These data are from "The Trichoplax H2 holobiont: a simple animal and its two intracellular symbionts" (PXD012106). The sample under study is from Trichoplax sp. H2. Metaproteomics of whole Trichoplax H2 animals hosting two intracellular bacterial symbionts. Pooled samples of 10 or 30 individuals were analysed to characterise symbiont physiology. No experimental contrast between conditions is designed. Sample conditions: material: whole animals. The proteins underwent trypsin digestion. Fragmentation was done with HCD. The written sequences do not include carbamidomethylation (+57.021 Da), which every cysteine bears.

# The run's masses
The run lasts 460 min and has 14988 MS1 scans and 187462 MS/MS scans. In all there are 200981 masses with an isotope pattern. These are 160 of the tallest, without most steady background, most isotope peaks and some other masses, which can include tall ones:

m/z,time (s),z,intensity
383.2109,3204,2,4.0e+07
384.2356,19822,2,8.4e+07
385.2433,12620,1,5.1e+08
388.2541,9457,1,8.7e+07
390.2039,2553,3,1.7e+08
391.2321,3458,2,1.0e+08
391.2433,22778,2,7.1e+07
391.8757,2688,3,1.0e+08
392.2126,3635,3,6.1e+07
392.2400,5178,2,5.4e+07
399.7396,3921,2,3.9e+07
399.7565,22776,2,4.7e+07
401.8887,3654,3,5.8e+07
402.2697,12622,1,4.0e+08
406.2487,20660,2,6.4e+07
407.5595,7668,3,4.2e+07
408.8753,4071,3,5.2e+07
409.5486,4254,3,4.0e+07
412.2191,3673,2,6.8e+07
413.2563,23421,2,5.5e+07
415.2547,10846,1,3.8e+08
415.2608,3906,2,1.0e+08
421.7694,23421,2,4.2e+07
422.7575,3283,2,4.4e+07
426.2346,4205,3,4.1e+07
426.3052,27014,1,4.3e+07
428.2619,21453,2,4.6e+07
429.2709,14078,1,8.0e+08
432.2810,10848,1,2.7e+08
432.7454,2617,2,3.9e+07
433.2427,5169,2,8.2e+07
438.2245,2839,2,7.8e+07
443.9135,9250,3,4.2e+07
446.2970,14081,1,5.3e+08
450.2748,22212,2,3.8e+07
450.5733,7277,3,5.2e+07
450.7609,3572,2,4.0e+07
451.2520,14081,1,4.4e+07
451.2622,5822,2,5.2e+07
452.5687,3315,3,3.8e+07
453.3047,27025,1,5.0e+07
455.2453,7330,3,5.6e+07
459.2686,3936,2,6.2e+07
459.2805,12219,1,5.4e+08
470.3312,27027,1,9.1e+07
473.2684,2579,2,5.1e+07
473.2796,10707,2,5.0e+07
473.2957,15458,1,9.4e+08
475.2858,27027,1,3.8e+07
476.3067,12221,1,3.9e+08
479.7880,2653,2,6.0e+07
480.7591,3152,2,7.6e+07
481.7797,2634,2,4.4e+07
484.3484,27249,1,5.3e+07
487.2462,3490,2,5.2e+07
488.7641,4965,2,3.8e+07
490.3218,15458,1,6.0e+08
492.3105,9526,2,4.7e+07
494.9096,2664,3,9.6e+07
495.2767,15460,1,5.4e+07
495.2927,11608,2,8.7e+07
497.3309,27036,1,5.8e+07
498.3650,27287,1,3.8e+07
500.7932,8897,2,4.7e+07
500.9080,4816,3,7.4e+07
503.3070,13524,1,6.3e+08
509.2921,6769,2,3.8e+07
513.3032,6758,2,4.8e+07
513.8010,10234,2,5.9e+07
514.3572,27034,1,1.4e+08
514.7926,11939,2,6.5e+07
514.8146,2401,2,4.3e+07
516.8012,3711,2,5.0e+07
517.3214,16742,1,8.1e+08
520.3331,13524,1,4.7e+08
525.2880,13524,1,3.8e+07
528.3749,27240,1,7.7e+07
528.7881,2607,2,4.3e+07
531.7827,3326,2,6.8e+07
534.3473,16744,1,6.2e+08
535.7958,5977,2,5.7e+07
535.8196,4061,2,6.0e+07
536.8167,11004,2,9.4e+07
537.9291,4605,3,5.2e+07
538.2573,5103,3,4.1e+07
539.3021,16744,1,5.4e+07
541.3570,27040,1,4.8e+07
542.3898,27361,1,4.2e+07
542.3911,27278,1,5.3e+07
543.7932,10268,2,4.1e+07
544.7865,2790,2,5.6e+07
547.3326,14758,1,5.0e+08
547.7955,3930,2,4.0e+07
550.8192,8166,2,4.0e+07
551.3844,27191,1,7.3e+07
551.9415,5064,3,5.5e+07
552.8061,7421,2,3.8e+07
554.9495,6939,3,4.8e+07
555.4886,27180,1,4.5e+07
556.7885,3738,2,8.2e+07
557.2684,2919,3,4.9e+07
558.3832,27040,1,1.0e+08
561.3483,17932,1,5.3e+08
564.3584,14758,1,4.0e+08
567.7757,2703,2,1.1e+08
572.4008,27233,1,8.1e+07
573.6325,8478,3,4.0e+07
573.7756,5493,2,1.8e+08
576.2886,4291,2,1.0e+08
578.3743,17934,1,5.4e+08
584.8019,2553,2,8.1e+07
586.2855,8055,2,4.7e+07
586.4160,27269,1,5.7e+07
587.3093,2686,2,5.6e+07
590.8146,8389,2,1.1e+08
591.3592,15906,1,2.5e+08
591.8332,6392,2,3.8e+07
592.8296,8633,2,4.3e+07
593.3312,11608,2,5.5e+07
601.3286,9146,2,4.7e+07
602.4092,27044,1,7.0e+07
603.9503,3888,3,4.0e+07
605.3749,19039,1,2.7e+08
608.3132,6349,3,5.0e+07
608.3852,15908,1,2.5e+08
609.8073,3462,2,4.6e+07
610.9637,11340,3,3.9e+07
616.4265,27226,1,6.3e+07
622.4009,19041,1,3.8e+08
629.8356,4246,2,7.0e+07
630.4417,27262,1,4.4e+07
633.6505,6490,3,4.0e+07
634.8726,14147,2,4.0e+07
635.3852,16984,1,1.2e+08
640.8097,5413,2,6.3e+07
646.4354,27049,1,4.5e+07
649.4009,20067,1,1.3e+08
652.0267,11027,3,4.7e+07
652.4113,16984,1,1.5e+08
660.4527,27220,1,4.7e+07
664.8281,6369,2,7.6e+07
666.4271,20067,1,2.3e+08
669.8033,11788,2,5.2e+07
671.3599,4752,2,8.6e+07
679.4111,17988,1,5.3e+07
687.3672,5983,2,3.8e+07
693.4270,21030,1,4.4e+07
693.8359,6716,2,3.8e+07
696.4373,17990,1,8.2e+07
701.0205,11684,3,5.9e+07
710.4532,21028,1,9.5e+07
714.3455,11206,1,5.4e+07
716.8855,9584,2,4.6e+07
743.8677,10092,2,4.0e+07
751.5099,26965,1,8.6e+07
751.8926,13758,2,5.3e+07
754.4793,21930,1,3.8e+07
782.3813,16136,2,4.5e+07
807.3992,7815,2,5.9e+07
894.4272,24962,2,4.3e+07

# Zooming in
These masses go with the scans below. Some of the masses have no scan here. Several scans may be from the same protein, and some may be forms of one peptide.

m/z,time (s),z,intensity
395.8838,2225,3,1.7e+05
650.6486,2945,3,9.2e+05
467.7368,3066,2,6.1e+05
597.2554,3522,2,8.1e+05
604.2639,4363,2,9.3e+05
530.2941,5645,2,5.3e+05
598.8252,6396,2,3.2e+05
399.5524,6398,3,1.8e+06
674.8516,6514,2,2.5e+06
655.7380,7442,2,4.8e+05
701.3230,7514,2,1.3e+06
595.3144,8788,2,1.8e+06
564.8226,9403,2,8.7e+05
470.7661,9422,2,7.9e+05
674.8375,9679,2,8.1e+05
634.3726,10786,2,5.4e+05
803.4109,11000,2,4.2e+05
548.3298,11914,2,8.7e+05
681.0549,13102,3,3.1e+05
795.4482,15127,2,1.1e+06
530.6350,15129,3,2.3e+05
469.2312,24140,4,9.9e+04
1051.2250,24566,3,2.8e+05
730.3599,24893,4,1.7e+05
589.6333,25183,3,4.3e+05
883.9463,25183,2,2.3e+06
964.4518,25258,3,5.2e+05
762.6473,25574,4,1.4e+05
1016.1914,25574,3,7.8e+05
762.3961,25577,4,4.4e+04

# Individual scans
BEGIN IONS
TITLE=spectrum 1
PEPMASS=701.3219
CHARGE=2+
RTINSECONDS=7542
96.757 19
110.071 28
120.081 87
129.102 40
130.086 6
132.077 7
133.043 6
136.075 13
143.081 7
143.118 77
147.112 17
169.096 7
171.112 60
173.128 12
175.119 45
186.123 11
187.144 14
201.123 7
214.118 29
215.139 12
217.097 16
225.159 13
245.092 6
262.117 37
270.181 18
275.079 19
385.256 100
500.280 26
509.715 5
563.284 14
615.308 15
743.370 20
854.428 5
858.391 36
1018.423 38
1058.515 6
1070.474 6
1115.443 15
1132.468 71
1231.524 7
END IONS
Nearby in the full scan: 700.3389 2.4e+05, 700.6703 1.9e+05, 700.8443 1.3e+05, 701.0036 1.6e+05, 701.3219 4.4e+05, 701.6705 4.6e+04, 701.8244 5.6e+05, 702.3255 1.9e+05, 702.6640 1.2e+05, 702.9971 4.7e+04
Top candidate: GLVNCDQDDPIR (firm)
From: Methyltransferase domain-containing protein (TRIADDRAFT_62794, B3SEW6, Trichoplax adhaerens)
Labelled peaks: {"immonium C(cam)": 133.043, "a(2)": 143.118, "b(2)": 171.112, "y(1)": 175.119, "internal VN-CO": 186.123, "internal VN": 214.118, "b(3)": 270.181, "internal NC": 275.079, "y(3)": 385.256, "y(4)": 500.280, "y(8)^2": 509.715, "y(5)": 615.308, "y(6)": 743.370, "y(7)": 858.391, "y(8)": 1018.423, "y(9)-NH3": 1115.443, "y(9)": 1132.468, "y(10)": 1231.524}

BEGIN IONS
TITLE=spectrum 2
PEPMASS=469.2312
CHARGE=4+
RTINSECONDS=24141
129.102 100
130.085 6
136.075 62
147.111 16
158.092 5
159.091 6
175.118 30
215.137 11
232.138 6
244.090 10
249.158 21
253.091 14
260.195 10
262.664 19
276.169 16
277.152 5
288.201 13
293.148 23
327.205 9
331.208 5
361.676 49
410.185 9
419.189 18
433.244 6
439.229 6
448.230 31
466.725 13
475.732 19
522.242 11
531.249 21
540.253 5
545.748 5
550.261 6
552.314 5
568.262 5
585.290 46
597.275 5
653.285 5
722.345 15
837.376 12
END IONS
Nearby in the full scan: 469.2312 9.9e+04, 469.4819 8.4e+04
Top candidate: FKYLENELDHHCIR (firm)
From: NB-ARC domain-containing protein (TRIADDRAFT_62451, B3SDU4, Trichoplax adhaerens)
Labelled peaks: {"immonium Y": 136.075, "y(1)-NH3": 158.092, "y(1)": 175.118, "internal EN": 244.090, "internal YL-CO": 249.158, "internal DH": 253.091, "b(2)": 276.169, "internal YL": 277.152, "y(2)": 288.201, "y(4)^2": 293.148, "y(5)^2": 361.676, "y(6)-H2O^2": 410.185, "y(6)^2": 419.189, "b(3)": 439.229, "y(3)": 448.230, "y(7)-H2O^2": 466.725, "y(7)^2": 475.732, "y(8)-H2O^2": 531.249, "y(8)^2": 540.253, "b(4)": 552.314, "y(4)-NH3": 568.262, "y(4)": 585.290, "y(9)^2": 597.275, "y(10)-NH3^2": 653.285, "y(5)": 722.345, "y(6)": 837.376}

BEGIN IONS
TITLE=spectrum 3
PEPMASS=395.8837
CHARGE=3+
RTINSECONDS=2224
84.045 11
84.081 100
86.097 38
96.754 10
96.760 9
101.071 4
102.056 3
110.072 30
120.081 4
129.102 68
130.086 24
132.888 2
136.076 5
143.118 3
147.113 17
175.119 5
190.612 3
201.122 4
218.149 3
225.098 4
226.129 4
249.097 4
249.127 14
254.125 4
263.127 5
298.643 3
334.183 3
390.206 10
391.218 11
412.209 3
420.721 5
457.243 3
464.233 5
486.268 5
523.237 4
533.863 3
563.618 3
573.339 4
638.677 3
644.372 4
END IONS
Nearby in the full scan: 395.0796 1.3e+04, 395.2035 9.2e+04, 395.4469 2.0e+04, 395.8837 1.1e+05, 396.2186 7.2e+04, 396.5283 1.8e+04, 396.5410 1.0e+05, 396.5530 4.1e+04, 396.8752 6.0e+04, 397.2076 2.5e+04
Top candidate: KFEHAVQQAK (firm)
From: Cytochrome P450 (TRIADDRAFT_24848, B3RYN0, Trichoplax adhaerens)
Labelled peaks: {"immonium E-H2O": 84.045, "immonium K-NH3": 84.081, "immonium Q": 101.071, "immonium E": 102.056, "immonium H": 110.072, "immonium F": 120.081, "y(1)-H2O": 129.102, "y(1)-NH3": 130.086, "y(1)": 147.113, "y(2)-NH3": 201.122, "y(2)": 218.149, "b(4)-NH3^2": 263.127, "b(5)-NH3^2": 298.643, "p-NH3^3": 390.206, "y(7)^2": 391.218, "b(7)-NH3^2": 412.209, "b(7)^2": 420.721, "y(4)-NH3": 457.243, "y(5)": 573.339, "y(6)": 644.372}

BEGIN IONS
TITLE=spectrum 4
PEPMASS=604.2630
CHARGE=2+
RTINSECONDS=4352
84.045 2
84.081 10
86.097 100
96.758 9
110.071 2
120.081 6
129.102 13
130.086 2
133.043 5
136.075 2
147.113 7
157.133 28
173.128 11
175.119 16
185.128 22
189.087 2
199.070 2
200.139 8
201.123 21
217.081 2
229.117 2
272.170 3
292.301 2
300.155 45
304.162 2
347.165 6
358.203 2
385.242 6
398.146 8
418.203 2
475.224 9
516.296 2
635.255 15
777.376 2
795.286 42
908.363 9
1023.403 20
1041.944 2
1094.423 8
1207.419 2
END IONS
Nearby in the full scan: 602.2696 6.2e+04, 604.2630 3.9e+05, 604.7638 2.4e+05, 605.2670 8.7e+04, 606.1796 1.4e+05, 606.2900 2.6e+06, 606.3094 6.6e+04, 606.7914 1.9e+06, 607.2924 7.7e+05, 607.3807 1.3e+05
Top candidate: IADICCGAGDR (firm)
From: Methyltransferase domain-containing protein (TRIADDRAFT_62794, B3SEW6, Trichoplax adhaerens)
Labelled peaks: {"immonium L/I": 86.097, "immonium C(cam)": 133.043, "a(2)": 157.133, "y(1)": 175.119, "b(2)": 185.128, "internal DI-CO": 201.123, "internal DI": 229.117, "b(3)": 300.155, "y(3)": 347.165, "y(7)^2": 398.146, "y(4)": 418.203, "y(5)": 475.224, "y(6)": 635.255, "y(7)": 795.286, "y(8)": 908.363, "y(9)": 1023.403, "y(10)": 1094.423}

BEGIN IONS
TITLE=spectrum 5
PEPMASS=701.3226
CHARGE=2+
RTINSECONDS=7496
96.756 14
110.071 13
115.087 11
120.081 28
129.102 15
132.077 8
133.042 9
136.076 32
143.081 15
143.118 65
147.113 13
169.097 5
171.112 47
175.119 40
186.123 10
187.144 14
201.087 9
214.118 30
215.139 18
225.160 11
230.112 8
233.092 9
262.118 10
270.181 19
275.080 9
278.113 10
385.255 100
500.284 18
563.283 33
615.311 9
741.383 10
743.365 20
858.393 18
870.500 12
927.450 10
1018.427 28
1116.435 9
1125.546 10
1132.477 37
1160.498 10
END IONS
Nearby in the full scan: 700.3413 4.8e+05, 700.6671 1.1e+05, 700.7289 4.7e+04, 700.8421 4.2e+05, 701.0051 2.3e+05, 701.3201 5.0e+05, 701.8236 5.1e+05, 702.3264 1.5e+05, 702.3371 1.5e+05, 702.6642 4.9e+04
The same precursor as scan 1. Shared peaks include that scan's y(1), y(3), y(4), y(5), y(6), y(7), y(8) and y(9).
Top candidate: GLVNCDQDDPIR (firm)
From: Methyltransferase domain-containing protein (TRIADDRAFT_62794, B3SEW6, Trichoplax adhaerens)
Labelled peaks: {"immonium C(cam)": 133.042, "a(2)": 143.118, "b(2)": 171.112, "y(1)": 175.119, "internal VN-CO": 186.123, "internal VN": 214.118, "b(3)": 270.181, "internal NC": 275.080, "y(3)": 385.255, "y(4)": 500.284, "y(5)": 615.311, "y(6)": 743.365, "y(7)": 858.393, "y(8)": 1018.427, "y(9)": 1132.477}

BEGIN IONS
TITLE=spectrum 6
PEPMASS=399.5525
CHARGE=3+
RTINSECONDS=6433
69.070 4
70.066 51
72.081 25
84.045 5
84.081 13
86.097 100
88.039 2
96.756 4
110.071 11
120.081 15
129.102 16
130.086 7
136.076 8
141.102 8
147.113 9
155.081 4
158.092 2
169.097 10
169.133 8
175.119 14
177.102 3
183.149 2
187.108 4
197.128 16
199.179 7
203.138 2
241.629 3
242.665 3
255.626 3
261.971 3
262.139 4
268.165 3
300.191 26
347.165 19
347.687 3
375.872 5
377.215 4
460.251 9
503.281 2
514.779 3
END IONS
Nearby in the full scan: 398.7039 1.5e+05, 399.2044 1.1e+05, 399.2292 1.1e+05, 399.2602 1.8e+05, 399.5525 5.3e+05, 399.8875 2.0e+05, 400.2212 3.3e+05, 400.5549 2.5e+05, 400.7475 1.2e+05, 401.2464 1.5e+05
Top candidate: APGFAHLAAVDK (good)
From: Complex I-49kD (TRIADDRAFT_49563, B3RIW6, Trichoplax adhaerens)
Labelled peaks: {"immonium P": 70.066, "immonium V": 72.081, "immonium K-NH3": 84.081, "immonium L/I": 86.097, "immonium D": 88.039, "immonium H": 110.071, "immonium F": 120.081, "y(1)-H2O": 129.102, "y(1)-NH3": 130.086, "a(2)": 141.102, "y(1)": 147.113, "internal PG": 155.081, "b(2)": 169.097, "y(2)": 262.139, "b(7)^2": 347.687, "y(11)^3": 375.872, "y(7)^2": 377.215, "y(5)": 503.281, "y(10)^2": 514.779}

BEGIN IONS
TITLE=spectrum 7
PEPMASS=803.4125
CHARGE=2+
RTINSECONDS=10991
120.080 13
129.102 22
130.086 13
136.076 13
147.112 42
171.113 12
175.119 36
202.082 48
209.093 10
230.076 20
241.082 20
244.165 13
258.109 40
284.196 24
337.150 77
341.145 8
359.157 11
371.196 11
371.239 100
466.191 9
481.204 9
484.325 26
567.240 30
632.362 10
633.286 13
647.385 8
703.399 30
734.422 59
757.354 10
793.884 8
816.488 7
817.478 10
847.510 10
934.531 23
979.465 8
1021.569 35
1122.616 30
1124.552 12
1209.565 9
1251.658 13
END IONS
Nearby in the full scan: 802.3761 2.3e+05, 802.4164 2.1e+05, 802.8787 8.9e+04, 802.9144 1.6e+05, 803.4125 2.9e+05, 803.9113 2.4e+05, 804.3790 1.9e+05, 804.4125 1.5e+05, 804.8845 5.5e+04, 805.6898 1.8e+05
Top candidate: EPQETSSISYLPVR (firm)
From: Tripeptidyl-peptidase 2 (TRIADDRAFT_61672, B3SBM8, Trichoplax adhaerens)
Labelled peaks: {"immonium Y": 136.076, "y(1)": 175.119, "b(2)-H2O": 209.093, "internal QE": 258.109, "b(3)-H2O": 337.150, "internal QET-H2O": 341.145, "internal QET": 359.157, "y(3)": 371.239, "b(4)-H2O": 466.191, "y(4)": 484.325, "b(5)-H2O": 567.240, "y(5)": 647.385, "y(6)": 734.422, "y(7)": 847.510, "y(8)": 934.531, "y(9)": 1021.569, "y(10)": 1122.616, "y(11)": 1251.658}

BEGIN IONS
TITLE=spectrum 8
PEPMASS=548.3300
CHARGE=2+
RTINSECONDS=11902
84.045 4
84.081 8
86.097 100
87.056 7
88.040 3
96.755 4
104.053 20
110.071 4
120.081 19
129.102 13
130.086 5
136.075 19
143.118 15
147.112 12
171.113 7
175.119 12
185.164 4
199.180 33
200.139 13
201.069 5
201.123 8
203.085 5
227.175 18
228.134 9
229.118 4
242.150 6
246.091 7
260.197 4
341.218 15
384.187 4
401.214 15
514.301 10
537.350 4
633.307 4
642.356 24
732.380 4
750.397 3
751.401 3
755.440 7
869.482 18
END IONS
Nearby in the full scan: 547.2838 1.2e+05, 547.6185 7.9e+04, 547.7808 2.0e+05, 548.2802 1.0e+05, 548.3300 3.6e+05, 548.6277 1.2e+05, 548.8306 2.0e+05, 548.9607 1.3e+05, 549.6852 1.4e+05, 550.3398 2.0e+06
Top candidate: LLNIQIPER (firm)
From: Complex I-49kD (TRIADDRAFT_49563, B3RIW6, Trichoplax adhaerens)
Labelled peaks: {"immonium E-H2O": 84.045, "immonium L/I": 86.097, "immonium N": 87.056, "y(1)": 175.119, "a(2)": 199.180, "internal LN-CO": 200.139, "b(2)": 227.175, "internal LN": 228.134, "internal IQ": 242.150, "b(3)": 341.218, "y(3)-NH3": 384.187, "y(3)": 401.214, "y(4)": 514.301, "y(5)": 642.356, "y(6)": 755.440, "y(7)": 869.482}

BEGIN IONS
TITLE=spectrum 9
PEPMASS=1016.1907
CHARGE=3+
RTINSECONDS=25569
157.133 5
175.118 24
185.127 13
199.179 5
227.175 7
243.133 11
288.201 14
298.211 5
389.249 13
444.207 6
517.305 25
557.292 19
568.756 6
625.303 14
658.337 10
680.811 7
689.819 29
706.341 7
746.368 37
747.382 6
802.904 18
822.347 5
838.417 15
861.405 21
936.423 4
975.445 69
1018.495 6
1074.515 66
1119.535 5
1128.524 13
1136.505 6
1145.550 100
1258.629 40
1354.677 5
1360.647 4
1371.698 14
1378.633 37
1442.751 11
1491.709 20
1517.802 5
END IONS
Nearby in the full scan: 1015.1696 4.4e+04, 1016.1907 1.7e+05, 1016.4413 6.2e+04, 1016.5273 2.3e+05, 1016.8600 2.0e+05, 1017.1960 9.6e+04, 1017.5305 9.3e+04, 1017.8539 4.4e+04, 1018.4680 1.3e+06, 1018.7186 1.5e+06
Top candidate: LSENLTYDEAIELLALLAVNDNDQTLR (firm)
From: NB-ARC domain-containing protein (TRIADDRAFT_62451, B3SDU4, Trichoplax adhaerens)
Labelled peaks: {"internal AI-CO": 157.133, "y(1)": 175.118, "internal AI": 185.127, "internal LL-CO": 199.179, "internal LL": 227.175, "internal IE": 243.133, "y(2)": 288.201, "internal LLA": 298.211, "y(3)": 389.249, "b(4)": 444.207, "y(4)": 517.305, "b(5)": 557.292, "b(6)": 658.337, "y(6)": 746.368, "y(7)": 861.405, "b(8)": 936.423, "y(8)": 975.445, "y(9)": 1074.515, "y(10)-NH3": 1128.524, "b(10)": 1136.505, "y(10)": 1145.550, "y(11)": 1258.629, "y(12)-NH3": 1354.677, "y(12)": 1371.698, "b(12)": 1378.633, "y(13)": 1442.751, "b(13)": 1491.709}

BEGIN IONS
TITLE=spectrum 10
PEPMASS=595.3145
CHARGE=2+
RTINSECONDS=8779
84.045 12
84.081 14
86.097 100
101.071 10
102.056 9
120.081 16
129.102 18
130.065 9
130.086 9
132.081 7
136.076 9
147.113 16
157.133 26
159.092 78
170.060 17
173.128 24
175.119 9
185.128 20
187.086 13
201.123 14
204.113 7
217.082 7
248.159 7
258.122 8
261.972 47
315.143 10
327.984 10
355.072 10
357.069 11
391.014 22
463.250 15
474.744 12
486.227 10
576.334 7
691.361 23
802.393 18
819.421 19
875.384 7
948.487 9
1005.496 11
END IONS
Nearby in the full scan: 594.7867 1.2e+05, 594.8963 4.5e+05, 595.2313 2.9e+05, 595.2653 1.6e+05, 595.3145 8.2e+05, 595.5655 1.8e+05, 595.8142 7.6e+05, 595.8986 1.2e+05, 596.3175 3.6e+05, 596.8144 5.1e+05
Top candidate: IAWQDISQTK (firm)
From: NB-ARC domain-containing protein (TRIADDRAFT_62451, B3SDU4, Trichoplax adhaerens)
Labelled peaks: {"immonium Q-NH3": 84.045, "immonium K-NH3": 84.081, "immonium L/I": 86.097, "immonium Q": 101.071, "y(1)-H2O": 129.102, "y(1)-NH3": 130.086, "y(1)": 147.113, "a(2)": 157.133, "immonium W": 159.092, "internal IS-CO": 173.128, "b(2)": 185.128, "internal IS": 201.123, "y(2)": 248.159, "internal AW": 258.122, "internal WQ": 315.143, "y(4)": 463.250, "y(5)": 576.334, "y(6)": 691.361, "y(7)-NH3": 802.393, "y(7)": 819.421, "y(8)": 1005.496}

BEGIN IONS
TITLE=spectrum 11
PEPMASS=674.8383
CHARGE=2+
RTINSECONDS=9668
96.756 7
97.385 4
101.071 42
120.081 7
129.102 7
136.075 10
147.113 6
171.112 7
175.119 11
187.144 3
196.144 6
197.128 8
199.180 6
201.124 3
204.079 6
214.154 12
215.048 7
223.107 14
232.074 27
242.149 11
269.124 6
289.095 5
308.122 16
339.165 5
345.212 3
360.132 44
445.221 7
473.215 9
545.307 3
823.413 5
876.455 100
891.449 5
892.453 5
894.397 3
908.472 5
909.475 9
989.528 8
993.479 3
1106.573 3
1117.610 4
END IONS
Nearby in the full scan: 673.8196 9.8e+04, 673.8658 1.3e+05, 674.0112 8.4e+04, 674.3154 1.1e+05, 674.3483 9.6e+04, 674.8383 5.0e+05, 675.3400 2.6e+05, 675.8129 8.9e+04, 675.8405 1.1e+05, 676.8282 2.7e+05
Top candidate: ACQIPFSPSSVR (good)
From: Tripeptidyl-peptidase 2 (TRIADDRAFT_61672, B3SBM8, Trichoplax adhaerens)
Labelled peaks: {"immonium Q": 101.071, "immonium F": 120.081, "y(1)": 175.119, "a(2)": 204.079, "internal QI-CO": 214.154, "b(2)": 232.074, "internal QI": 242.149, "internal CQ": 289.095, "b(3)": 360.132, "a(4)": 445.221, "b(4)": 473.215, "y(5)": 545.307, "y(8)": 876.455, "y(9)": 989.528, "y(10)": 1117.610}

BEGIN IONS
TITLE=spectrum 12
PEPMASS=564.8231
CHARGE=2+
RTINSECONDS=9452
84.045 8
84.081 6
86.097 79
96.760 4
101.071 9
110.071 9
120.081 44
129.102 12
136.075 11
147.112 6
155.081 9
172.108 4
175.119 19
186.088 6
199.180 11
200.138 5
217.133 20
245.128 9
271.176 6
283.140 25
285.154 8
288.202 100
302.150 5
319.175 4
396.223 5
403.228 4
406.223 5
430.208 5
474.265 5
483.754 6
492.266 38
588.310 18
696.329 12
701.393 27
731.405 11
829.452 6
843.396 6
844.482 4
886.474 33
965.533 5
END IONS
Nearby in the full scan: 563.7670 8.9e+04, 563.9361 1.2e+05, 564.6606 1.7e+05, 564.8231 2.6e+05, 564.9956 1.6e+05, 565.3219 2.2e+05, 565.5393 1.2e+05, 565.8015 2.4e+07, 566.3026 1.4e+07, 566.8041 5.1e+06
Top candidate: IGNISNIELR (good)
From: NB-ARC domain-containing protein (TRIADDRAFT_62451, B3SDU4, Trichoplax adhaerens)
Labelled peaks: {"immonium E-H2O": 84.045, "immonium L/I": 86.097, "y(1)": 175.119, "y(2)-NH3": 271.176, "b(3)": 285.154, "y(2)": 288.202, "y(6)": 731.405, "y(7)": 844.482}
Likely also present: FPGQLNADLR, charge 2, m/z 565.80; its peaks: b(2) 245.128, b(3) 302.150, y(3) 403.228, b(4) 430.208, y(4) 474.265, y(5) 588.310, y(6) 701.393, y(7) 829.452, b(8) 843.396, y(8) 886.474

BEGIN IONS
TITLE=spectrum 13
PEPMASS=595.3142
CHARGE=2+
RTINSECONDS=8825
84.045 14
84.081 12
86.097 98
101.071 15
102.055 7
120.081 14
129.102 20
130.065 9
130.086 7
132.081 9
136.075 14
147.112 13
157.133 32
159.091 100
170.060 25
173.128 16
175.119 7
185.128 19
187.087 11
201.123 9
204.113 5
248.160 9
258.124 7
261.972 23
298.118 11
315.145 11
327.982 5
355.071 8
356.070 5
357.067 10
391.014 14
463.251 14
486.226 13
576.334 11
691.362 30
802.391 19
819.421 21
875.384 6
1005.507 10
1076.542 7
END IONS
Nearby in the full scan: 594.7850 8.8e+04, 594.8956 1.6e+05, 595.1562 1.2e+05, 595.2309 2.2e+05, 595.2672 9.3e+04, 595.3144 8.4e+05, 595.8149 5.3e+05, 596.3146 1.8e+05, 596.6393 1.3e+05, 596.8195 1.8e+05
Same precursor as scan 10. Recurring here: scan 10's b(2), y(1), y(2), y(4), y(5), y(6), y(7) and y(8).
Top candidate: IAWQDISQTK (firm)
From: NB-ARC domain-containing protein (TRIADDRAFT_62451, B3SDU4, Trichoplax adhaerens)
Labelled peaks: {"immonium Q-NH3": 84.045, "immonium K-NH3": 84.081, "immonium L/I": 86.097, "immonium Q": 101.071, "y(1)-H2O": 129.102, "y(1)-NH3": 130.086, "y(1)": 147.112, "a(2)": 157.133, "immonium W": 159.091, "internal IS-CO": 173.128, "b(2)": 185.128, "internal IS": 201.123, "y(2)": 248.160, "internal AW": 258.124, "internal WQ": 315.145, "y(4)": 463.251, "y(5)": 576.334, "y(6)": 691.362, "y(7)-NH3": 802.391, "y(7)": 819.421, "y(8)": 1005.507, "y(9)": 1076.542}

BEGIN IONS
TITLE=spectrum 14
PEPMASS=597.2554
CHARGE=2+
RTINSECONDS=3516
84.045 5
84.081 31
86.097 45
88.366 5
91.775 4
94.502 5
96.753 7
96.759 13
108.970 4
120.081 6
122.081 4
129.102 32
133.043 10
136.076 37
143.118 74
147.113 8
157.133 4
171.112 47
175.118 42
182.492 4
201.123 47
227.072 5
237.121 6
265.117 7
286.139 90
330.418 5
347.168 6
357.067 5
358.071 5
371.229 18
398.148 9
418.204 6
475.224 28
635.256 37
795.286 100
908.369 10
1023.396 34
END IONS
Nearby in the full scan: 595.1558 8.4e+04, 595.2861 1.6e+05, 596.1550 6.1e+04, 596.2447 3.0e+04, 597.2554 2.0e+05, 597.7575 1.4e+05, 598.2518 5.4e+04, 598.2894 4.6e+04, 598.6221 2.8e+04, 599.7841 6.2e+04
Top candidate: VADICCGAGDR (firm)
From: a variant or close relative of Methyltransferase domain-containing protein (TRIADDRAFT_62794, B3SEW6, Trichoplax adhaerens)
Labelled peaks: {"immonium L/I": 86.097, "immonium C(cam)": 133.043, "a(2)": 143.118, "b(2)": 171.112, "y(1)": 175.118, "b(3)": 286.139, "y(3)": 347.168, "y(7)^2": 398.148, "y(4)": 418.204, "y(5)": 475.224, "y(6)": 635.256, "y(7)": 795.286, "y(8)": 908.369, "y(9)": 1023.396}

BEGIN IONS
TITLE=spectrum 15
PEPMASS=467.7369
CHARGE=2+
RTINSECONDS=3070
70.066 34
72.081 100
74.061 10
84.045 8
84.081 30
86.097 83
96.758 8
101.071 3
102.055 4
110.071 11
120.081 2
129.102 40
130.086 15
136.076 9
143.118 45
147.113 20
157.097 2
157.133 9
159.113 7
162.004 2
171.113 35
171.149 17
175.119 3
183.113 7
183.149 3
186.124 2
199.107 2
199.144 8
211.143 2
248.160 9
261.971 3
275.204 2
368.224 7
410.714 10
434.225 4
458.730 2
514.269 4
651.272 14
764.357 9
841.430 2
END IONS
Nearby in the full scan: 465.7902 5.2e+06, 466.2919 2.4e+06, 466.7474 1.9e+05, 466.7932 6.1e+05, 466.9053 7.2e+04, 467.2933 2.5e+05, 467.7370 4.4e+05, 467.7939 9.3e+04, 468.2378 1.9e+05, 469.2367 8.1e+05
Top candidate: VALGCGETK (firm)
From: Tripeptidyl-peptidase 2 (TRIADDRAFT_61672, B3SBM8, Trichoplax adhaerens)
Labelled peaks: {"immonium V": 72.081, "immonium T": 74.061, "immonium E-H2O": 84.045, "immonium K-NH3": 84.081, "immonium L/I": 86.097, "immonium E": 102.055, "y(1)-H2O": 129.102, "y(1)-NH3": 130.086, "a(2)": 143.118, "y(1)": 147.113, "b(2)": 171.113, "y(2)": 248.160, "y(4)": 434.225, "p-H2O^2": 458.730, "y(6)": 651.272, "y(7)": 764.357}

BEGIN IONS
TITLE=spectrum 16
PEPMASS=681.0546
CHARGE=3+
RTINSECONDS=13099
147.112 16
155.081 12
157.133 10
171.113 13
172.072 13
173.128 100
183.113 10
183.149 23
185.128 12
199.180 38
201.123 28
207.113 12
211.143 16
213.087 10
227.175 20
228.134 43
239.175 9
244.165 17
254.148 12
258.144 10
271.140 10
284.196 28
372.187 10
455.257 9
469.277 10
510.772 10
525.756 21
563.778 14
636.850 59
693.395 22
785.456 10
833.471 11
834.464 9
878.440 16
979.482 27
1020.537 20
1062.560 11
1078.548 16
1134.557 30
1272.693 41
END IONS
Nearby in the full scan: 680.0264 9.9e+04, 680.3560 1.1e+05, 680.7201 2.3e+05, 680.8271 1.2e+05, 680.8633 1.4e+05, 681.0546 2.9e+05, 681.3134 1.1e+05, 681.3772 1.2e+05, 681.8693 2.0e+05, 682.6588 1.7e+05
Top candidate: SIGNVALLPINTSYKGPAPK at M+1 (firm)
From: Actin-related protein 2/3 complex subunit 3 (TRIADDRAFT_28737, B3S4J4, Trichoplax adhaerens)
Labelled peaks: {"y(1)": 147.112, "internal GP": 155.081, "internal AL-CO": 157.133, "internal IG": 171.113, "internal GN": 172.072, "a(2)": 173.128, "b(2)-H2O": 183.113, "internal LP-CO": 183.149, "internal AL": 185.128, "internal LL-CO": 199.180, "b(2)": 201.123, "internal LP": 211.143, "internal LL": 227.175, "internal IN": 228.134, "y(2)": 244.165, "b(3)": 258.144, "internal GNV": 271.140, "internal VAL": 284.196, "b(4)": 372.187, "y(5)": 469.277, "y(12)^2": 636.850, "y(13)^2": 693.395, "y(15)^2": 785.456, "y(10)": 1062.560, "y(12)": 1272.693}

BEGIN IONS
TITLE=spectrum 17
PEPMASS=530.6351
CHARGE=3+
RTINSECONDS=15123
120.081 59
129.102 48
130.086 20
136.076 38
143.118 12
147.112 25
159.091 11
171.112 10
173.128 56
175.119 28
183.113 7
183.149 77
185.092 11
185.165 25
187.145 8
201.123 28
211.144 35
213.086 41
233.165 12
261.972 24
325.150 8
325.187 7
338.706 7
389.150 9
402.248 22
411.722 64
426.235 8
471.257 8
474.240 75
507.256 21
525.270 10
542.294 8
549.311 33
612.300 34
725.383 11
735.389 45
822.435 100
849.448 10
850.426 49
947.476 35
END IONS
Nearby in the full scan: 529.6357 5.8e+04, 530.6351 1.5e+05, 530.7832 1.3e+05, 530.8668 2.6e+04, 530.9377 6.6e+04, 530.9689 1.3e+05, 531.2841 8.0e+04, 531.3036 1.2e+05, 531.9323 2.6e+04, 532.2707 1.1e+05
Top candidate: SIGNVALLPINTSYK (firm)
From: Actin-related protein 2/3 complex subunit 3 (TRIADDRAFT_28737, B3S4J4, Trichoplax adhaerens)
Labelled peaks: {"y(1)-H2O": 129.102, "y(1)-NH3": 130.086, "immonium Y": 136.076, "y(1)": 147.112, "a(2)": 173.128, "b(2)-H2O": 183.113, "b(2)": 201.123, "internal PIN": 325.187, "y(7)^2": 411.722, "internal PINT": 426.235, "b(5)": 471.257, "b(6)-NH3": 525.270, "b(6)": 542.294, "y(5)": 612.300, "y(6)": 725.383, "y(7)": 822.435}
Likely also present: IPDWFLNR, charge 2, m/z 530.78; its peaks: y(1) 175.119, b(2) 211.144, y(3) 402.248, y(4) 549.311, y(5) 735.389, y(6) 850.426, y(7) 947.476

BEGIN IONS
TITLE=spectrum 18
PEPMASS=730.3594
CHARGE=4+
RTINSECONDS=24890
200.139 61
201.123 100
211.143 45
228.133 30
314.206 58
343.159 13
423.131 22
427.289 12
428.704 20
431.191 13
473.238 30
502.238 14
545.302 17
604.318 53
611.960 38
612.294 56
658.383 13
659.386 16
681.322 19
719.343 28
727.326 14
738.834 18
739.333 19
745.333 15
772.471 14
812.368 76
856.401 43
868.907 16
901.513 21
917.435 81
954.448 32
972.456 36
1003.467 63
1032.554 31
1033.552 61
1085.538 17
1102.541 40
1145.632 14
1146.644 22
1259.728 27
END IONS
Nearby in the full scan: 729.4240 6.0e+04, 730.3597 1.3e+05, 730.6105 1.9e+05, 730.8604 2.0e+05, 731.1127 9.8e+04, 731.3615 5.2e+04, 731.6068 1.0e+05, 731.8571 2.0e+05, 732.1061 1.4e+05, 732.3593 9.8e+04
Top candidate: NLDKIGDESLPIFDCVVFHN(+0.98)GSVWR (firm)
From: Tripeptidyl-peptidase 2 (TRIADDRAFT_61672, B3SBM8, Trichoplax adhaerens)
Labelled peaks: {"a(2)": 200.139, "internal SL": 201.123, "internal LP": 211.143, "b(2)": 228.133, "b(3)": 343.159, "internal FDC": 423.131, "y(7)^2": 428.704, "internal PIFD": 473.238, "y(8)^2": 502.238, "y(5)": 604.318, "y(15)^3": 611.960, "y(15)^3 isotope": 612.294, "y(11)^2": 681.322, "y(6)": 719.343, "y(12)^2": 738.834, "y(12)^2 isotope": 739.333, "y(13)^2": 812.368, "y(7)": 856.401, "y(14)^2": 868.907, "y(15)^2": 917.435, "b(9)-H2O": 954.448, "b(9)": 972.456, "y(8)": 1003.467, "b(10)": 1085.538, "y(9)": 1102.541}

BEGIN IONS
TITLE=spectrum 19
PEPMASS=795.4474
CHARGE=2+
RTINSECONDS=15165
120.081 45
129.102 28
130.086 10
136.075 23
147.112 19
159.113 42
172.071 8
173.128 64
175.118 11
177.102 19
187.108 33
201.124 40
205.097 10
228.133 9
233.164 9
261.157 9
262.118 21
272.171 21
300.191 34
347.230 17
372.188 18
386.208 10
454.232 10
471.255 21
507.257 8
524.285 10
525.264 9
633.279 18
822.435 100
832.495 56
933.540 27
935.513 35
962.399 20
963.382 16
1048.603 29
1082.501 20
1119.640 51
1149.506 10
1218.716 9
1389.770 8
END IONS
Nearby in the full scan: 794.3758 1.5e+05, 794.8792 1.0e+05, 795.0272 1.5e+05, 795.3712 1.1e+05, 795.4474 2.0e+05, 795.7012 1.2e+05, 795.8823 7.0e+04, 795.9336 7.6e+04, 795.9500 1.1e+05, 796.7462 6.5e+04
Same neutral mass as scan 17, at another charge. The peaks in common include scan 17's b(2), b(5), y(1) and y(7).
Top candidate: SIGNVALLPINTSYK (firm)
From: Actin-related protein 2/3 complex subunit 3 (TRIADDRAFT_28737, B3S4J4, Trichoplax adhaerens)
Labelled peaks: {"y(1)-H2O": 129.102, "y(1)-NH3": 130.086, "immonium Y": 136.075, "y(1)": 147.112, "internal GN": 172.071, "a(2)": 173.128, "b(2)": 201.124, "internal IN": 228.133, "b(4)": 372.188, "b(5)-NH3": 454.232, "b(5)": 471.255, "b(6)-H2O": 524.285, "b(6)-NH3": 525.264, "y(7)": 822.435, "y(8)": 935.513, "y(9)": 1048.603, "y(10)": 1119.640, "y(11)": 1218.716, "y(13)": 1389.770}

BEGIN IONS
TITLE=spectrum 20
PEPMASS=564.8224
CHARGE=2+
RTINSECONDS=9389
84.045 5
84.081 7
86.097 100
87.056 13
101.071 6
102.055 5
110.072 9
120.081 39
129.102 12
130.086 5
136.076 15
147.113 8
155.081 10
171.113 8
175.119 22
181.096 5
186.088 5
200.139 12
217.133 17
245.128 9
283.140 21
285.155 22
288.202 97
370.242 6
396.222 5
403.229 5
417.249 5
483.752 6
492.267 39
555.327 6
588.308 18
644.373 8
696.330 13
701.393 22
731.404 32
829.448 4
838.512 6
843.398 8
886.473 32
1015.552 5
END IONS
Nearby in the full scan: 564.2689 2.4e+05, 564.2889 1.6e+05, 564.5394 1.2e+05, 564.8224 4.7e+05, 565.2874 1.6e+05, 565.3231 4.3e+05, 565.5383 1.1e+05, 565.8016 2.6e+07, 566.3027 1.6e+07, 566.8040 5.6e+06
The same precursor as scan 12. Recurring here: scan 12's b(3), y(1), y(2) and y(6).
Top candidate: IGNISNIELR (firm)
From: NB-ARC domain-containing protein (TRIADDRAFT_62451, B3SDU4, Trichoplax adhaerens)
Labelled peaks: {"immonium E-H2O": 84.045, "immonium L/I": 86.097, "immonium N": 87.056, "immonium E": 102.055, "b(2)": 171.113, "y(1)": 175.119, "b(3)": 285.155, "y(2)": 288.202, "y(3)": 417.249, "y(5)": 644.373, "y(6)": 731.404, "y(9)": 1015.552}
Likely also present: FPGQLNADLR, charge 2, m/z 565.80; its peaks: b(2) 245.128, y(3) 403.229, y(5) 588.308, y(6) 701.393, y(7) 829.448, b(8) 843.398, y(8) 886.473

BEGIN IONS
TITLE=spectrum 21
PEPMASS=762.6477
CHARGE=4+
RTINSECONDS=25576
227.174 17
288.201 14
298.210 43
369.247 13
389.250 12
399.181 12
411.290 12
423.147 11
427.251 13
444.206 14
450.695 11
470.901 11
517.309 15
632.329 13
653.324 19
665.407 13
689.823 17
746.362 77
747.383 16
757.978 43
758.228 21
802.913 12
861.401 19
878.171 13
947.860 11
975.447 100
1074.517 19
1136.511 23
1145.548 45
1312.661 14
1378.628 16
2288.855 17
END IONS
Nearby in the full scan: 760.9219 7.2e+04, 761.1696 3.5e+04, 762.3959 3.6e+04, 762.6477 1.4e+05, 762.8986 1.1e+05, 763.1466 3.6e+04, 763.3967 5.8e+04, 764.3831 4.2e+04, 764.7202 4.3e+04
Top candidate: LSENLTYDEAIELLALLAVNDNDQTLR at M+1 (good)
From: NB-ARC domain-containing protein (TRIADDRAFT_62451, B3SDU4, Trichoplax adhaerens)
Labelled peaks: {"internal LL": 227.174, "y(2)": 288.201, "internal LLA": 298.210, "internal ALLA": 369.247, "y(3)": 389.250, "internal AIEL": 427.251, "b(4)": 444.206, "y(4)": 517.309, "y(5)": 632.329, "y(6)": 746.362, "y(7)": 861.401, "y(8)": 975.447, "y(9)": 1074.517, "b(10)": 1136.511, "y(10)": 1145.548, "b(12)": 1378.628}

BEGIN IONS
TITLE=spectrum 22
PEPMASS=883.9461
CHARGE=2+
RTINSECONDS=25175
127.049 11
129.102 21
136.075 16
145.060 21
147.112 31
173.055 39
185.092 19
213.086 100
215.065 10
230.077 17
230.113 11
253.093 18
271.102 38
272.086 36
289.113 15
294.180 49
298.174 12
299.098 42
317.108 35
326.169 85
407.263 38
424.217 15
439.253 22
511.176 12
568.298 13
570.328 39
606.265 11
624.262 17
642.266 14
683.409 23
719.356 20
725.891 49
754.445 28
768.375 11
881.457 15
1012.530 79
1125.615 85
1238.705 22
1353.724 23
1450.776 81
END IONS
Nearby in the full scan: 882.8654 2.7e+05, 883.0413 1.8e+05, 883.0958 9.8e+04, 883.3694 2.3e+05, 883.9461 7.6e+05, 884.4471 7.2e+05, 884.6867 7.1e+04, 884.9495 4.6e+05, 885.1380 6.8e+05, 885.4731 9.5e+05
Top candidate: GDGSPDIIEEALYLFK (firm)
From: Actin-related protein 2/3 complex subunit 3 (TRIADDRAFT_28737, B3S4J4, Trichoplax adhaerens)
Labelled peaks: {"y(1)-H2O": 129.102, "immonium Y": 136.075, "a(2)": 145.060, "y(1)": 147.112, "b(2)": 173.055, "internal SP": 185.092, "internal PD": 213.086, "b(3)": 230.077, "a(4)": 289.113, "y(2)": 294.180, "b(4)-H2O": 299.098, "b(4)": 317.108, "internal PDI": 326.169, "y(3)": 407.263, "internal PDII": 439.253, "b(6)-H2O": 511.176, "internal PDIIE": 568.298, "y(4)": 570.328, "b(7)-H2O": 624.262, "b(7)": 642.266, "y(5)": 683.409, "y(12)^2": 725.891, "y(6)": 754.445, "y(8)": 1012.530, "y(9)": 1125.615, "y(10)": 1238.705, "y(11)": 1353.724, "y(12)": 1450.776}

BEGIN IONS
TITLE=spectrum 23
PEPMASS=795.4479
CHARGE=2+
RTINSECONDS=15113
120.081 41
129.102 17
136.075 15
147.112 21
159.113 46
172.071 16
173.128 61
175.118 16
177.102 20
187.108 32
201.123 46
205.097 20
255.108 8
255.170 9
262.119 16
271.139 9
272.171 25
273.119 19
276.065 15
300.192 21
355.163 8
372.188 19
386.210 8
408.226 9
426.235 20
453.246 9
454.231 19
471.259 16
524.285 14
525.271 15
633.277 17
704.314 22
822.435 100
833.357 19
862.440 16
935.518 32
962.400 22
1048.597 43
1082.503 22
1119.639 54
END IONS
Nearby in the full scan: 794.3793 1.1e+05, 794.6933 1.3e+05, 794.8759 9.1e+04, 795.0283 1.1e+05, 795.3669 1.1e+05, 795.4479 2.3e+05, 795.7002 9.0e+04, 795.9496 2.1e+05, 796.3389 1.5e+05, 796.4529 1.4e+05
The same precursor as scan 19. Recurring here: that scan's b(2), b(4), b(5), y(1), y(7), y(8), y(9) and y(10).
Top candidate: SIGNVALLPINTSYK (firm)
From: Actin-related protein 2/3 complex subunit 3 (TRIADDRAFT_28737, B3S4J4, Trichoplax adhaerens)
Labelled peaks: {"y(1)-H2O": 129.102, "immonium Y": 136.075, "y(1)": 147.112, "internal GN": 172.071, "a(2)": 173.128, "b(2)": 201.123, "internal GNV": 271.139, "b(4)-NH3": 355.163, "b(4)": 372.188, "internal PINT": 426.235, "b(5)-H2O": 453.246, "b(5)-NH3": 454.231, "b(5)": 471.259, "b(6)-H2O": 524.285, "b(6)-NH3": 525.271, "y(7)": 822.435, "y(8)": 935.518, "y(9)": 1048.597, "y(10)": 1119.639}
Likely also present: SVIFLDDCVGQSVEEACSNPR, charge 3, m/z 794.69; its peaks: y(1) 175.118, b(2) 187.108, y(2) 272.171, b(3) 300.192, y(5) 633.277, y(6) 704.314, y(7) 833.357, y(8) 962.400

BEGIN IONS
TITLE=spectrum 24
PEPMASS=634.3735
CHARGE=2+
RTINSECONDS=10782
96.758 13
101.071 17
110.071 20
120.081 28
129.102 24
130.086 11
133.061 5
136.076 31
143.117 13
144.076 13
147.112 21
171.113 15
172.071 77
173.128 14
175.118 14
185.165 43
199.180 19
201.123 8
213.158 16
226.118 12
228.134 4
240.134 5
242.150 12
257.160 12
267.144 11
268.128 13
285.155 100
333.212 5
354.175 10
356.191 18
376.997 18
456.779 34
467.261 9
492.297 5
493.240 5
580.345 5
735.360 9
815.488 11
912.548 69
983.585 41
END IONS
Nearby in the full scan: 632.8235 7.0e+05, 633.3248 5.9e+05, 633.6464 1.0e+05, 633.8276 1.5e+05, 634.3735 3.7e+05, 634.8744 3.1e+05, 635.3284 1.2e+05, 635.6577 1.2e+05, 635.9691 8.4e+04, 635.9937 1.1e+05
Top candidate: NGIAPGAQILSVK (firm)
From: Tripeptidyl-peptidase 2 (TRIADDRAFT_61672, B3SBM8, Trichoplax adhaerens)
Labelled peaks: {"immonium Q": 101.071, "y(1)-H2O": 129.102, "y(1)-NH3": 130.086, "internal GI-CO": 143.117, "a(2)": 144.076, "y(1)": 147.112, "internal GI": 171.113, "b(2)": 172.071, "internal LS-CO": 173.128, "internal LS": 201.123, "internal APG": 226.118, "internal QI": 242.150, "a(3)": 257.160, "b(3)-H2O": 267.144, "b(3)-NH3": 268.128, "b(3)": 285.155, "y(3)": 333.212, "internal PGAQ": 354.175, "b(4)": 356.191, "y(9)^2": 456.779, "internal PGAQI": 467.261, "y(10)^2": 492.297, "b(6)-NH3": 493.240, "internal PGAQIL": 580.345, "y(8)": 815.488, "y(9)": 912.548, "y(10)": 983.585}

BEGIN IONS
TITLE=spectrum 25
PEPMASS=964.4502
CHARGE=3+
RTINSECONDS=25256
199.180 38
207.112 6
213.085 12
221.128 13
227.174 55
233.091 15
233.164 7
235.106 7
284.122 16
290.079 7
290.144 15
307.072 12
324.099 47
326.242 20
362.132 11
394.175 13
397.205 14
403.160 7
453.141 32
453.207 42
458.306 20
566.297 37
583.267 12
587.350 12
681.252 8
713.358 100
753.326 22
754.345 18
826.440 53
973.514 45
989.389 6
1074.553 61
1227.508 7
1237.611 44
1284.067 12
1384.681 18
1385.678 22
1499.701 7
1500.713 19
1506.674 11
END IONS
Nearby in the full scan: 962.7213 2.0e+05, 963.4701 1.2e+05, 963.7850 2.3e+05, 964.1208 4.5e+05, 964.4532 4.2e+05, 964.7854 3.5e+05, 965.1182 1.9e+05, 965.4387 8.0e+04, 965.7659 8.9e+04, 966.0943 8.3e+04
Top candidate: YCELDNKPDALADFYTFLFIYDR at M+2 (fair); YCELDN(+0.98)KPDALADFYTFLFIYDR at M+1 (speculative)
From: Methyltransferase domain-containing protein (TRIADDRAFT_62794, B3SEW6, Trichoplax adhaerens)
Labelled peaks, taking the likeliest candidate: {"internal PD": 213.085, "internal PDA": 284.122, "internal CE": 290.079, "y(2)": 290.144, "b(2)": 324.099, "internal PDAL": 397.205, "internal CEL": 403.160, "b(3)": 453.141, "y(3)": 453.207, "y(4)": 566.297, "internal PDALAD": 583.267, "b(5)": 681.252, "y(5)": 713.358, "b(13)^2": 753.326, "y(6)": 826.440, "y(7)": 973.514, "y(8)": 1074.553, "y(9)": 1237.611, "y(10)": 1384.681, "y(10) isotope": 1385.678, "y(11)": 1499.701, "y(11) isotope": 1500.713}

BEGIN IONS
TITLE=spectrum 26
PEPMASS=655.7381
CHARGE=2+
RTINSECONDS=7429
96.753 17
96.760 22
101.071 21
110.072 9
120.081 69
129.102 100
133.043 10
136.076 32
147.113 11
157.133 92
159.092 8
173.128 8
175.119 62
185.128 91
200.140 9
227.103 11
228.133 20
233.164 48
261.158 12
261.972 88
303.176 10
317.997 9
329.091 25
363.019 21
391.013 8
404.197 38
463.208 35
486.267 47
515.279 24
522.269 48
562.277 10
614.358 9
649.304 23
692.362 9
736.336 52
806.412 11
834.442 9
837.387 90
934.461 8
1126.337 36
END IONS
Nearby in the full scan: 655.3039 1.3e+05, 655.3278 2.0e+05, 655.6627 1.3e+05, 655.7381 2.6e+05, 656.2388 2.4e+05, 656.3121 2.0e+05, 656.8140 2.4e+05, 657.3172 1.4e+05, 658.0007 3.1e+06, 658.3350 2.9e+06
Top candidate: none found

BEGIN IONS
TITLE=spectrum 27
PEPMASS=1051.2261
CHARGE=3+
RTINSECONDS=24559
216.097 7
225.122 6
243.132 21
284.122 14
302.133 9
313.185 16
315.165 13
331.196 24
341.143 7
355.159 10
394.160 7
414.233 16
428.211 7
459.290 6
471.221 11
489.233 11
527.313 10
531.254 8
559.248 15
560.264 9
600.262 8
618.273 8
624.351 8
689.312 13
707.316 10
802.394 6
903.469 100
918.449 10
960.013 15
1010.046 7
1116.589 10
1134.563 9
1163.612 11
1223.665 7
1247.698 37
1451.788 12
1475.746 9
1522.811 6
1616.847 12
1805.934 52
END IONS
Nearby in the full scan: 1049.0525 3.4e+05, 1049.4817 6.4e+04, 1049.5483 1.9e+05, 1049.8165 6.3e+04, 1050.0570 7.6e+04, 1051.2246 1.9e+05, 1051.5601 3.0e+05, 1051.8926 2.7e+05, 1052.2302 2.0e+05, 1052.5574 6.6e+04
Top candidate: ELYTEALTNVVIPGEAGFPLSSLYQKPSK (good)
From: Actin-related protein 2/3 complex subunit 3 (TRIADDRAFT_28737, B3S4J4, Trichoplax adhaerens)
Labelled peaks: {"internal TN": 216.097, "b(2)-H2O": 225.122, "b(2)": 243.132, "internal PGE": 284.122, "internal TEA": 302.133, "y(3)-H2O": 313.185, "internal TNV": 315.165, "y(3)": 331.196, "internal PGEA": 355.159, "internal YTE": 394.160, "internal TNVV": 414.233, "y(4)": 459.290, "b(4)-H2O": 489.233, "internal PGEAGF": 559.248, "b(5)-H2O": 618.273, "y(11)^2": 624.351, "b(6)-H2O": 689.312, "b(6)": 707.316, "b(7)-H2O": 802.394, "y(17)^2": 903.469, "y(18)^2": 960.013, "b(10)": 1134.563, "y(11)": 1247.698, "y(13)": 1451.788, "y(14)": 1522.811, "y(17)": 1805.934}

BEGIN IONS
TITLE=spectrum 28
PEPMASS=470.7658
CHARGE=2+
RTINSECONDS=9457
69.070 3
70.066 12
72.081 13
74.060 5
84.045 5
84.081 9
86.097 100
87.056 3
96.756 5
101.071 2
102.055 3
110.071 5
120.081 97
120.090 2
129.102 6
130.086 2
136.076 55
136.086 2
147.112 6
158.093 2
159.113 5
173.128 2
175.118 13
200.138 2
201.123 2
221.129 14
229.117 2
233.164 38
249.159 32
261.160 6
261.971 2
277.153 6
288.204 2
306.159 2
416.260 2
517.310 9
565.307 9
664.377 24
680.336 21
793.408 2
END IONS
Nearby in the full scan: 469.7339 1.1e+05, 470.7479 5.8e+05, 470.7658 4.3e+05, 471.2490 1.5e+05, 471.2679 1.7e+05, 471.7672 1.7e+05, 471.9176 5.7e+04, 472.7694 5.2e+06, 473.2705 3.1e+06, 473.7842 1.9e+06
Top candidate: LYFTQLR (firm)
From: Actin-related protein 2/3 complex subunit 3 (TRIADDRAFT_28737, B3S4J4, Trichoplax adhaerens)
Labelled peaks: {"immonium T": 74.060, "immonium Q-NH3": 84.045, "immonium L/I": 86.097, "immonium Q": 101.071, "immonium F": 120.081, "immonium Y": 136.076, "y(1)-NH3": 158.093, "y(1)": 175.118, "a(2)": 249.159, "b(2)": 277.153, "y(2)": 288.204, "y(3)": 416.260, "y(4)": 517.310, "y(5)": 664.377}

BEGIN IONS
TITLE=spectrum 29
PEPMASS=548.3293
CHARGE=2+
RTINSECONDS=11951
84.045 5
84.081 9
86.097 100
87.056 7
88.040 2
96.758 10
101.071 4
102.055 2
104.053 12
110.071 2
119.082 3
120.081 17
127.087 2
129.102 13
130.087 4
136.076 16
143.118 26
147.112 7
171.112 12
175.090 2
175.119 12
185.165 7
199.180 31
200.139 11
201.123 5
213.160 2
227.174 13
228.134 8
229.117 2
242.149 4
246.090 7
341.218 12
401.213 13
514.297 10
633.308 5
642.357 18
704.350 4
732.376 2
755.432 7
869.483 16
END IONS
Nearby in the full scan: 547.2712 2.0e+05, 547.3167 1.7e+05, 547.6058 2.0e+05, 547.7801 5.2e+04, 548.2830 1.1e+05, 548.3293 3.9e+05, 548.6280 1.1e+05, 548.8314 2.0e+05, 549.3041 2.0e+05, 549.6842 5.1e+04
The same precursor as scan 8. The peaks in common include that scan's b(2), b(3), y(1), y(3), y(4), y(5), y(6) and y(7).
Top candidate: LLNIQIPER (firm)
From: Complex I-49kD (TRIADDRAFT_49563, B3RIW6, Trichoplax adhaerens)
Labelled peaks: {"immonium E-H2O": 84.045, "immonium L/I": 86.097, "immonium N": 87.056, "immonium Q": 101.071, "immonium E": 102.055, "y(1)": 175.119, "a(2)": 199.180, "internal LN-CO": 200.139, "b(2)": 227.174, "internal LN": 228.134, "internal IQ": 242.149, "b(3)": 341.218, "y(3)": 401.213, "y(4)": 514.297, "y(5)": 642.357, "y(6)": 755.432, "y(7)": 869.483}

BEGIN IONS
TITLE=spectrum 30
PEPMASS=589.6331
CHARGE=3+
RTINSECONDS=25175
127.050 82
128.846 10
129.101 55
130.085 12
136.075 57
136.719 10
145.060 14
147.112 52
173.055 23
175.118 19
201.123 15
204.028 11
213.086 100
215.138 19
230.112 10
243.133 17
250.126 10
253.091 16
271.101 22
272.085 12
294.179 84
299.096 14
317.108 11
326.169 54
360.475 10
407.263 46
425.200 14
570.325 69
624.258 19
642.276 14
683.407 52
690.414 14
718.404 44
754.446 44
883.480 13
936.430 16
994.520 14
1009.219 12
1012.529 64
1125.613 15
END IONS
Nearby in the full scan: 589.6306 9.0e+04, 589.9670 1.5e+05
The same neutral mass as scan 22, at another charge and at about the same time. Shared peaks include that scan's y(1), y(2), y(3), y(4), y(5), y(6), y(8) and y(9).
Top candidate: GDGSPDIIEEALYLFK (firm)
From: Actin-related protein 2/3 complex subunit 3 (TRIADDRAFT_28737, B3S4J4, Trichoplax adhaerens)
Labelled peaks: {"y(1)-H2O": 129.101, "y(1)-NH3": 130.085, "immonium Y": 136.075, "a(2)": 145.060, "y(1)": 147.112, "b(2)": 173.055, "internal PD": 213.086, "internal IE-CO": 215.138, "internal IE": 243.133, "y(2)": 294.179, "b(4)-H2O": 299.096, "b(4)": 317.108, "internal PDI": 326.169, "y(3)": 407.263, "y(4)": 570.325, "b(7)-H2O": 624.258, "b(7)": 642.276, "y(5)": 683.407, "y(6)": 754.446, "y(7)": 883.480, "y(8)-H2O": 994.520, "y(8)": 1012.529, "y(9)": 1125.613}

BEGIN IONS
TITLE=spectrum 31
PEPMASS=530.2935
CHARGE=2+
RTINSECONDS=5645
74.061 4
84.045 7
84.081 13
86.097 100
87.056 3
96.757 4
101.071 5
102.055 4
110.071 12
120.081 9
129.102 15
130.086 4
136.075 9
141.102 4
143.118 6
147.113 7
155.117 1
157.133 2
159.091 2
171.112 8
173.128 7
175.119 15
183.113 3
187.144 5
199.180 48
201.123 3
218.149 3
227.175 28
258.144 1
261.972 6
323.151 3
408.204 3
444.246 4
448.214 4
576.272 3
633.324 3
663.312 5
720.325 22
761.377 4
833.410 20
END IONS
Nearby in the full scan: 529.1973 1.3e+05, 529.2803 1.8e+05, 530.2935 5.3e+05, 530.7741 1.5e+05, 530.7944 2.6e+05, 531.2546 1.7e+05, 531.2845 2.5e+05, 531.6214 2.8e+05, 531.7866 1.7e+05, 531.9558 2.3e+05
Top candidate: LLLGSQTGDR (firm)
From: Methyltransferase domain-containing protein (TRIADDRAFT_62794, B3SEW6, Trichoplax adhaerens)
Labelled peaks: {"immonium T": 74.061, "immonium Q-NH3": 84.045, "immonium L/I": 86.097, "immonium Q": 101.071, "internal LG-CO": 143.118, "internal LG": 171.112, "y(1)": 175.119, "a(2)": 199.180, "b(2)": 227.175, "internal LGS": 258.144, "y(6)-H2O^2": 323.151, "y(8)-H2O^2": 408.204, "y(4)": 448.214, "y(5)": 576.272, "y(7)": 720.325, "y(8)": 833.410}

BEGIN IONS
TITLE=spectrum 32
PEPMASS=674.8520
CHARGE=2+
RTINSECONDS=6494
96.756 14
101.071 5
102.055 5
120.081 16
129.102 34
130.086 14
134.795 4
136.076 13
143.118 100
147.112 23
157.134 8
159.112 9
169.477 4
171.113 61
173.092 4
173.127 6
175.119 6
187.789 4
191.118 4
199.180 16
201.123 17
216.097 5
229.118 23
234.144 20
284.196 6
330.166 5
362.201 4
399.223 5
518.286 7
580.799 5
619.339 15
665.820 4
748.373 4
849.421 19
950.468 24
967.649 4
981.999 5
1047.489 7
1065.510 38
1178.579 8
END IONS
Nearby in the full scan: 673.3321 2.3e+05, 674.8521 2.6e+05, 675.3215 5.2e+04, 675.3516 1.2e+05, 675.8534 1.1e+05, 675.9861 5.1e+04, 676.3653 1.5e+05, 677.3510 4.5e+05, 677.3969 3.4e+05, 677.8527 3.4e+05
Top candidate: AVIDTTETGNLSK (firm)
From: Tripeptidyl-peptidase 2 (TRIADDRAFT_61672, B3SBM8, Trichoplax adhaerens)
Labelled peaks: {"immonium E": 102.055, "y(1)-H2O": 129.102, "y(1)-NH3": 130.086, "a(2)": 143.118, "y(1)": 147.112, "b(2)": 171.113, "internal LS-CO": 173.127, "internal LS": 201.123, "internal ID": 229.118, "y(2)": 234.144, "b(3)": 284.196, "internal IDT": 330.166, "b(4)": 399.223, "y(5)": 518.286, "y(11)-H2O^2": 580.799, "y(6)": 619.339, "y(7)": 748.373, "y(8)": 849.421, "y(9)": 950.468, "y(10)-H2O": 1047.489, "y(10)": 1065.510, "y(11)": 1178.579}

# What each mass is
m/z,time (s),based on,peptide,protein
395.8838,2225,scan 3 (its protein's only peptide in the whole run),KFEHAVQQAK,Cytochrome P450 (B3RYN0) (rests on one peptide)
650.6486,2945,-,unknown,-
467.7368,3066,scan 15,VALGCGETK,Tripeptidyl-peptidase 2 (B3SBM8)
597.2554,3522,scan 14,VADICCGAGDR,a variant or close relative of Methyltransferase domain-containing protein (B3SEW6)
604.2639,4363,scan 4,IADICCGAGDR,Methyltransferase domain-containing protein (B3SEW6)
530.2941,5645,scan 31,LLLGSQTGDR,Methyltransferase domain-containing protein (B3SEW6)
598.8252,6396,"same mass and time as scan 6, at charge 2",APGFAHLAAVDK,Complex I-49kD (B3RIW6)
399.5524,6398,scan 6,APGFAHLAAVDK,Complex I-49kD (B3RIW6)
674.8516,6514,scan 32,AVIDTTETGNLSK,Tripeptidyl-peptidase 2 (B3SBM8)
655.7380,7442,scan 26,unknown,-
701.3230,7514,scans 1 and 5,GLVNCDQDDPIR,Methyltransferase domain-containing protein (B3SEW6)
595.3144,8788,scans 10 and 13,IAWQDISQTK,NB-ARC domain-containing protein (B3SDU4)
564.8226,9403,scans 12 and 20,IGNISNIELR,NB-ARC domain-containing protein (B3SDU4)
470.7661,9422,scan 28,LYFTQLR,Actin-related protein 2/3 complex subunit 3 (B3S4J4)
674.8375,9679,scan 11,ACQIPFSPSSVR,Tripeptidyl-peptidase 2 (B3SBM8)
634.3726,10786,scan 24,NGIAPGAQILSVK,Tripeptidyl-peptidase 2 (B3SBM8)
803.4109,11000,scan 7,EPQETSSISYLPVR,Tripeptidyl-peptidase 2 (B3SBM8)
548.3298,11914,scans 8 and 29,LLNIQIPER,Complex I-49kD (B3RIW6)
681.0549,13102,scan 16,SIGNVALLPINTSYKGPAPK at M+1,Actin-related protein 2/3 complex subunit 3 (B3S4J4)
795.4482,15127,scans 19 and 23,SIGNVALLPINTSYK,Actin-related protein 2/3 complex subunit 3 (B3S4J4)
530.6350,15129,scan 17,SIGNVALLPINTSYK,Actin-related protein 2/3 complex subunit 3 (B3S4J4)
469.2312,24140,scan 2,FKYLENELDHHCIR,NB-ARC domain-containing protein (B3SDU4)
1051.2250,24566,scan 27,ELYTEALTNVVIPGEAGFPLSSLYQKPSK,Actin-related protein 2/3 complex subunit 3 (B3S4J4)
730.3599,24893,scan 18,NLDKIGDESLPIFDCVVFHN(+0.98)GSVWR,Tripeptidyl-peptidase 2 (B3SBM8)
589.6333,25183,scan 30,GDGSPDIIEEALYLFK,Actin-related protein 2/3 complex subunit 3 (B3S4J4)
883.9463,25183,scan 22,GDGSPDIIEEALYLFK,Actin-related protein 2/3 complex subunit 3 (B3S4J4)
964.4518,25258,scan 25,YCELDNKPDALADFYTFLFIYDR at M+2 (uncertain),Methyltransferase domain-containing protein (B3SEW6)
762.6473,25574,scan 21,LSENLTYDEAIELLALLAVNDNDQTLR at M+1,NB-ARC domain-containing protein (B3SDU4)
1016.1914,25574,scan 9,LSENLTYDEAIELLALLAVNDNDQTLR,NB-ARC domain-containing protein (B3SDU4)
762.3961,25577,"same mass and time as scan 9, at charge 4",LSENLTYDEAIELLALLAVNDNDQTLR,NB-ARC domain-containing protein (B3SDU4)

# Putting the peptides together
- Scans 1, 4, 5, 14, 25 and 31: 5 peptides of Methyltransferase domain-containing protein (TRIADDRAFT_62794, B3SEW6, Trichoplax adhaerens) or of its close relatives.
- Scans 2, 9, 10, 12, 13, 20 and 21: 4 peptides of NB-ARC domain-containing protein (TRIADDRAFT_62451, B3SDU4, Trichoplax adhaerens). These scans cover residues 33-42, 111-151 and 421-430 of its 677 residues.
- Scans 6, 8 and 29: 2 peptides of Complex I-49kD (TRIADDRAFT_49563, B3RIW6, Trichoplax adhaerens). These scans cover residues 113-121 and 381-392 of its 418 residues.
- Scans 7, 11, 15, 18, 24 and 32: 6 peptides of Tripeptidyl-peptidase 2 (TRIADDRAFT_61672, B3SBM8, Trichoplax adhaerens). These scans cover residues 225-249, 271-283, 346-358, 531-542, 604-617 and 775-783 of its 1185 residues.
- Scans 16, 17, 19, 22, 23, 27, 28 and 30: 5 peptides of Actin-related protein 2/3 complex subunit 3 (TRIADDRAFT_28737, B3S4J4, Trichoplax adhaerens). These scans cover residues 12-47, 91-119 and 127-133 of its 172 residues.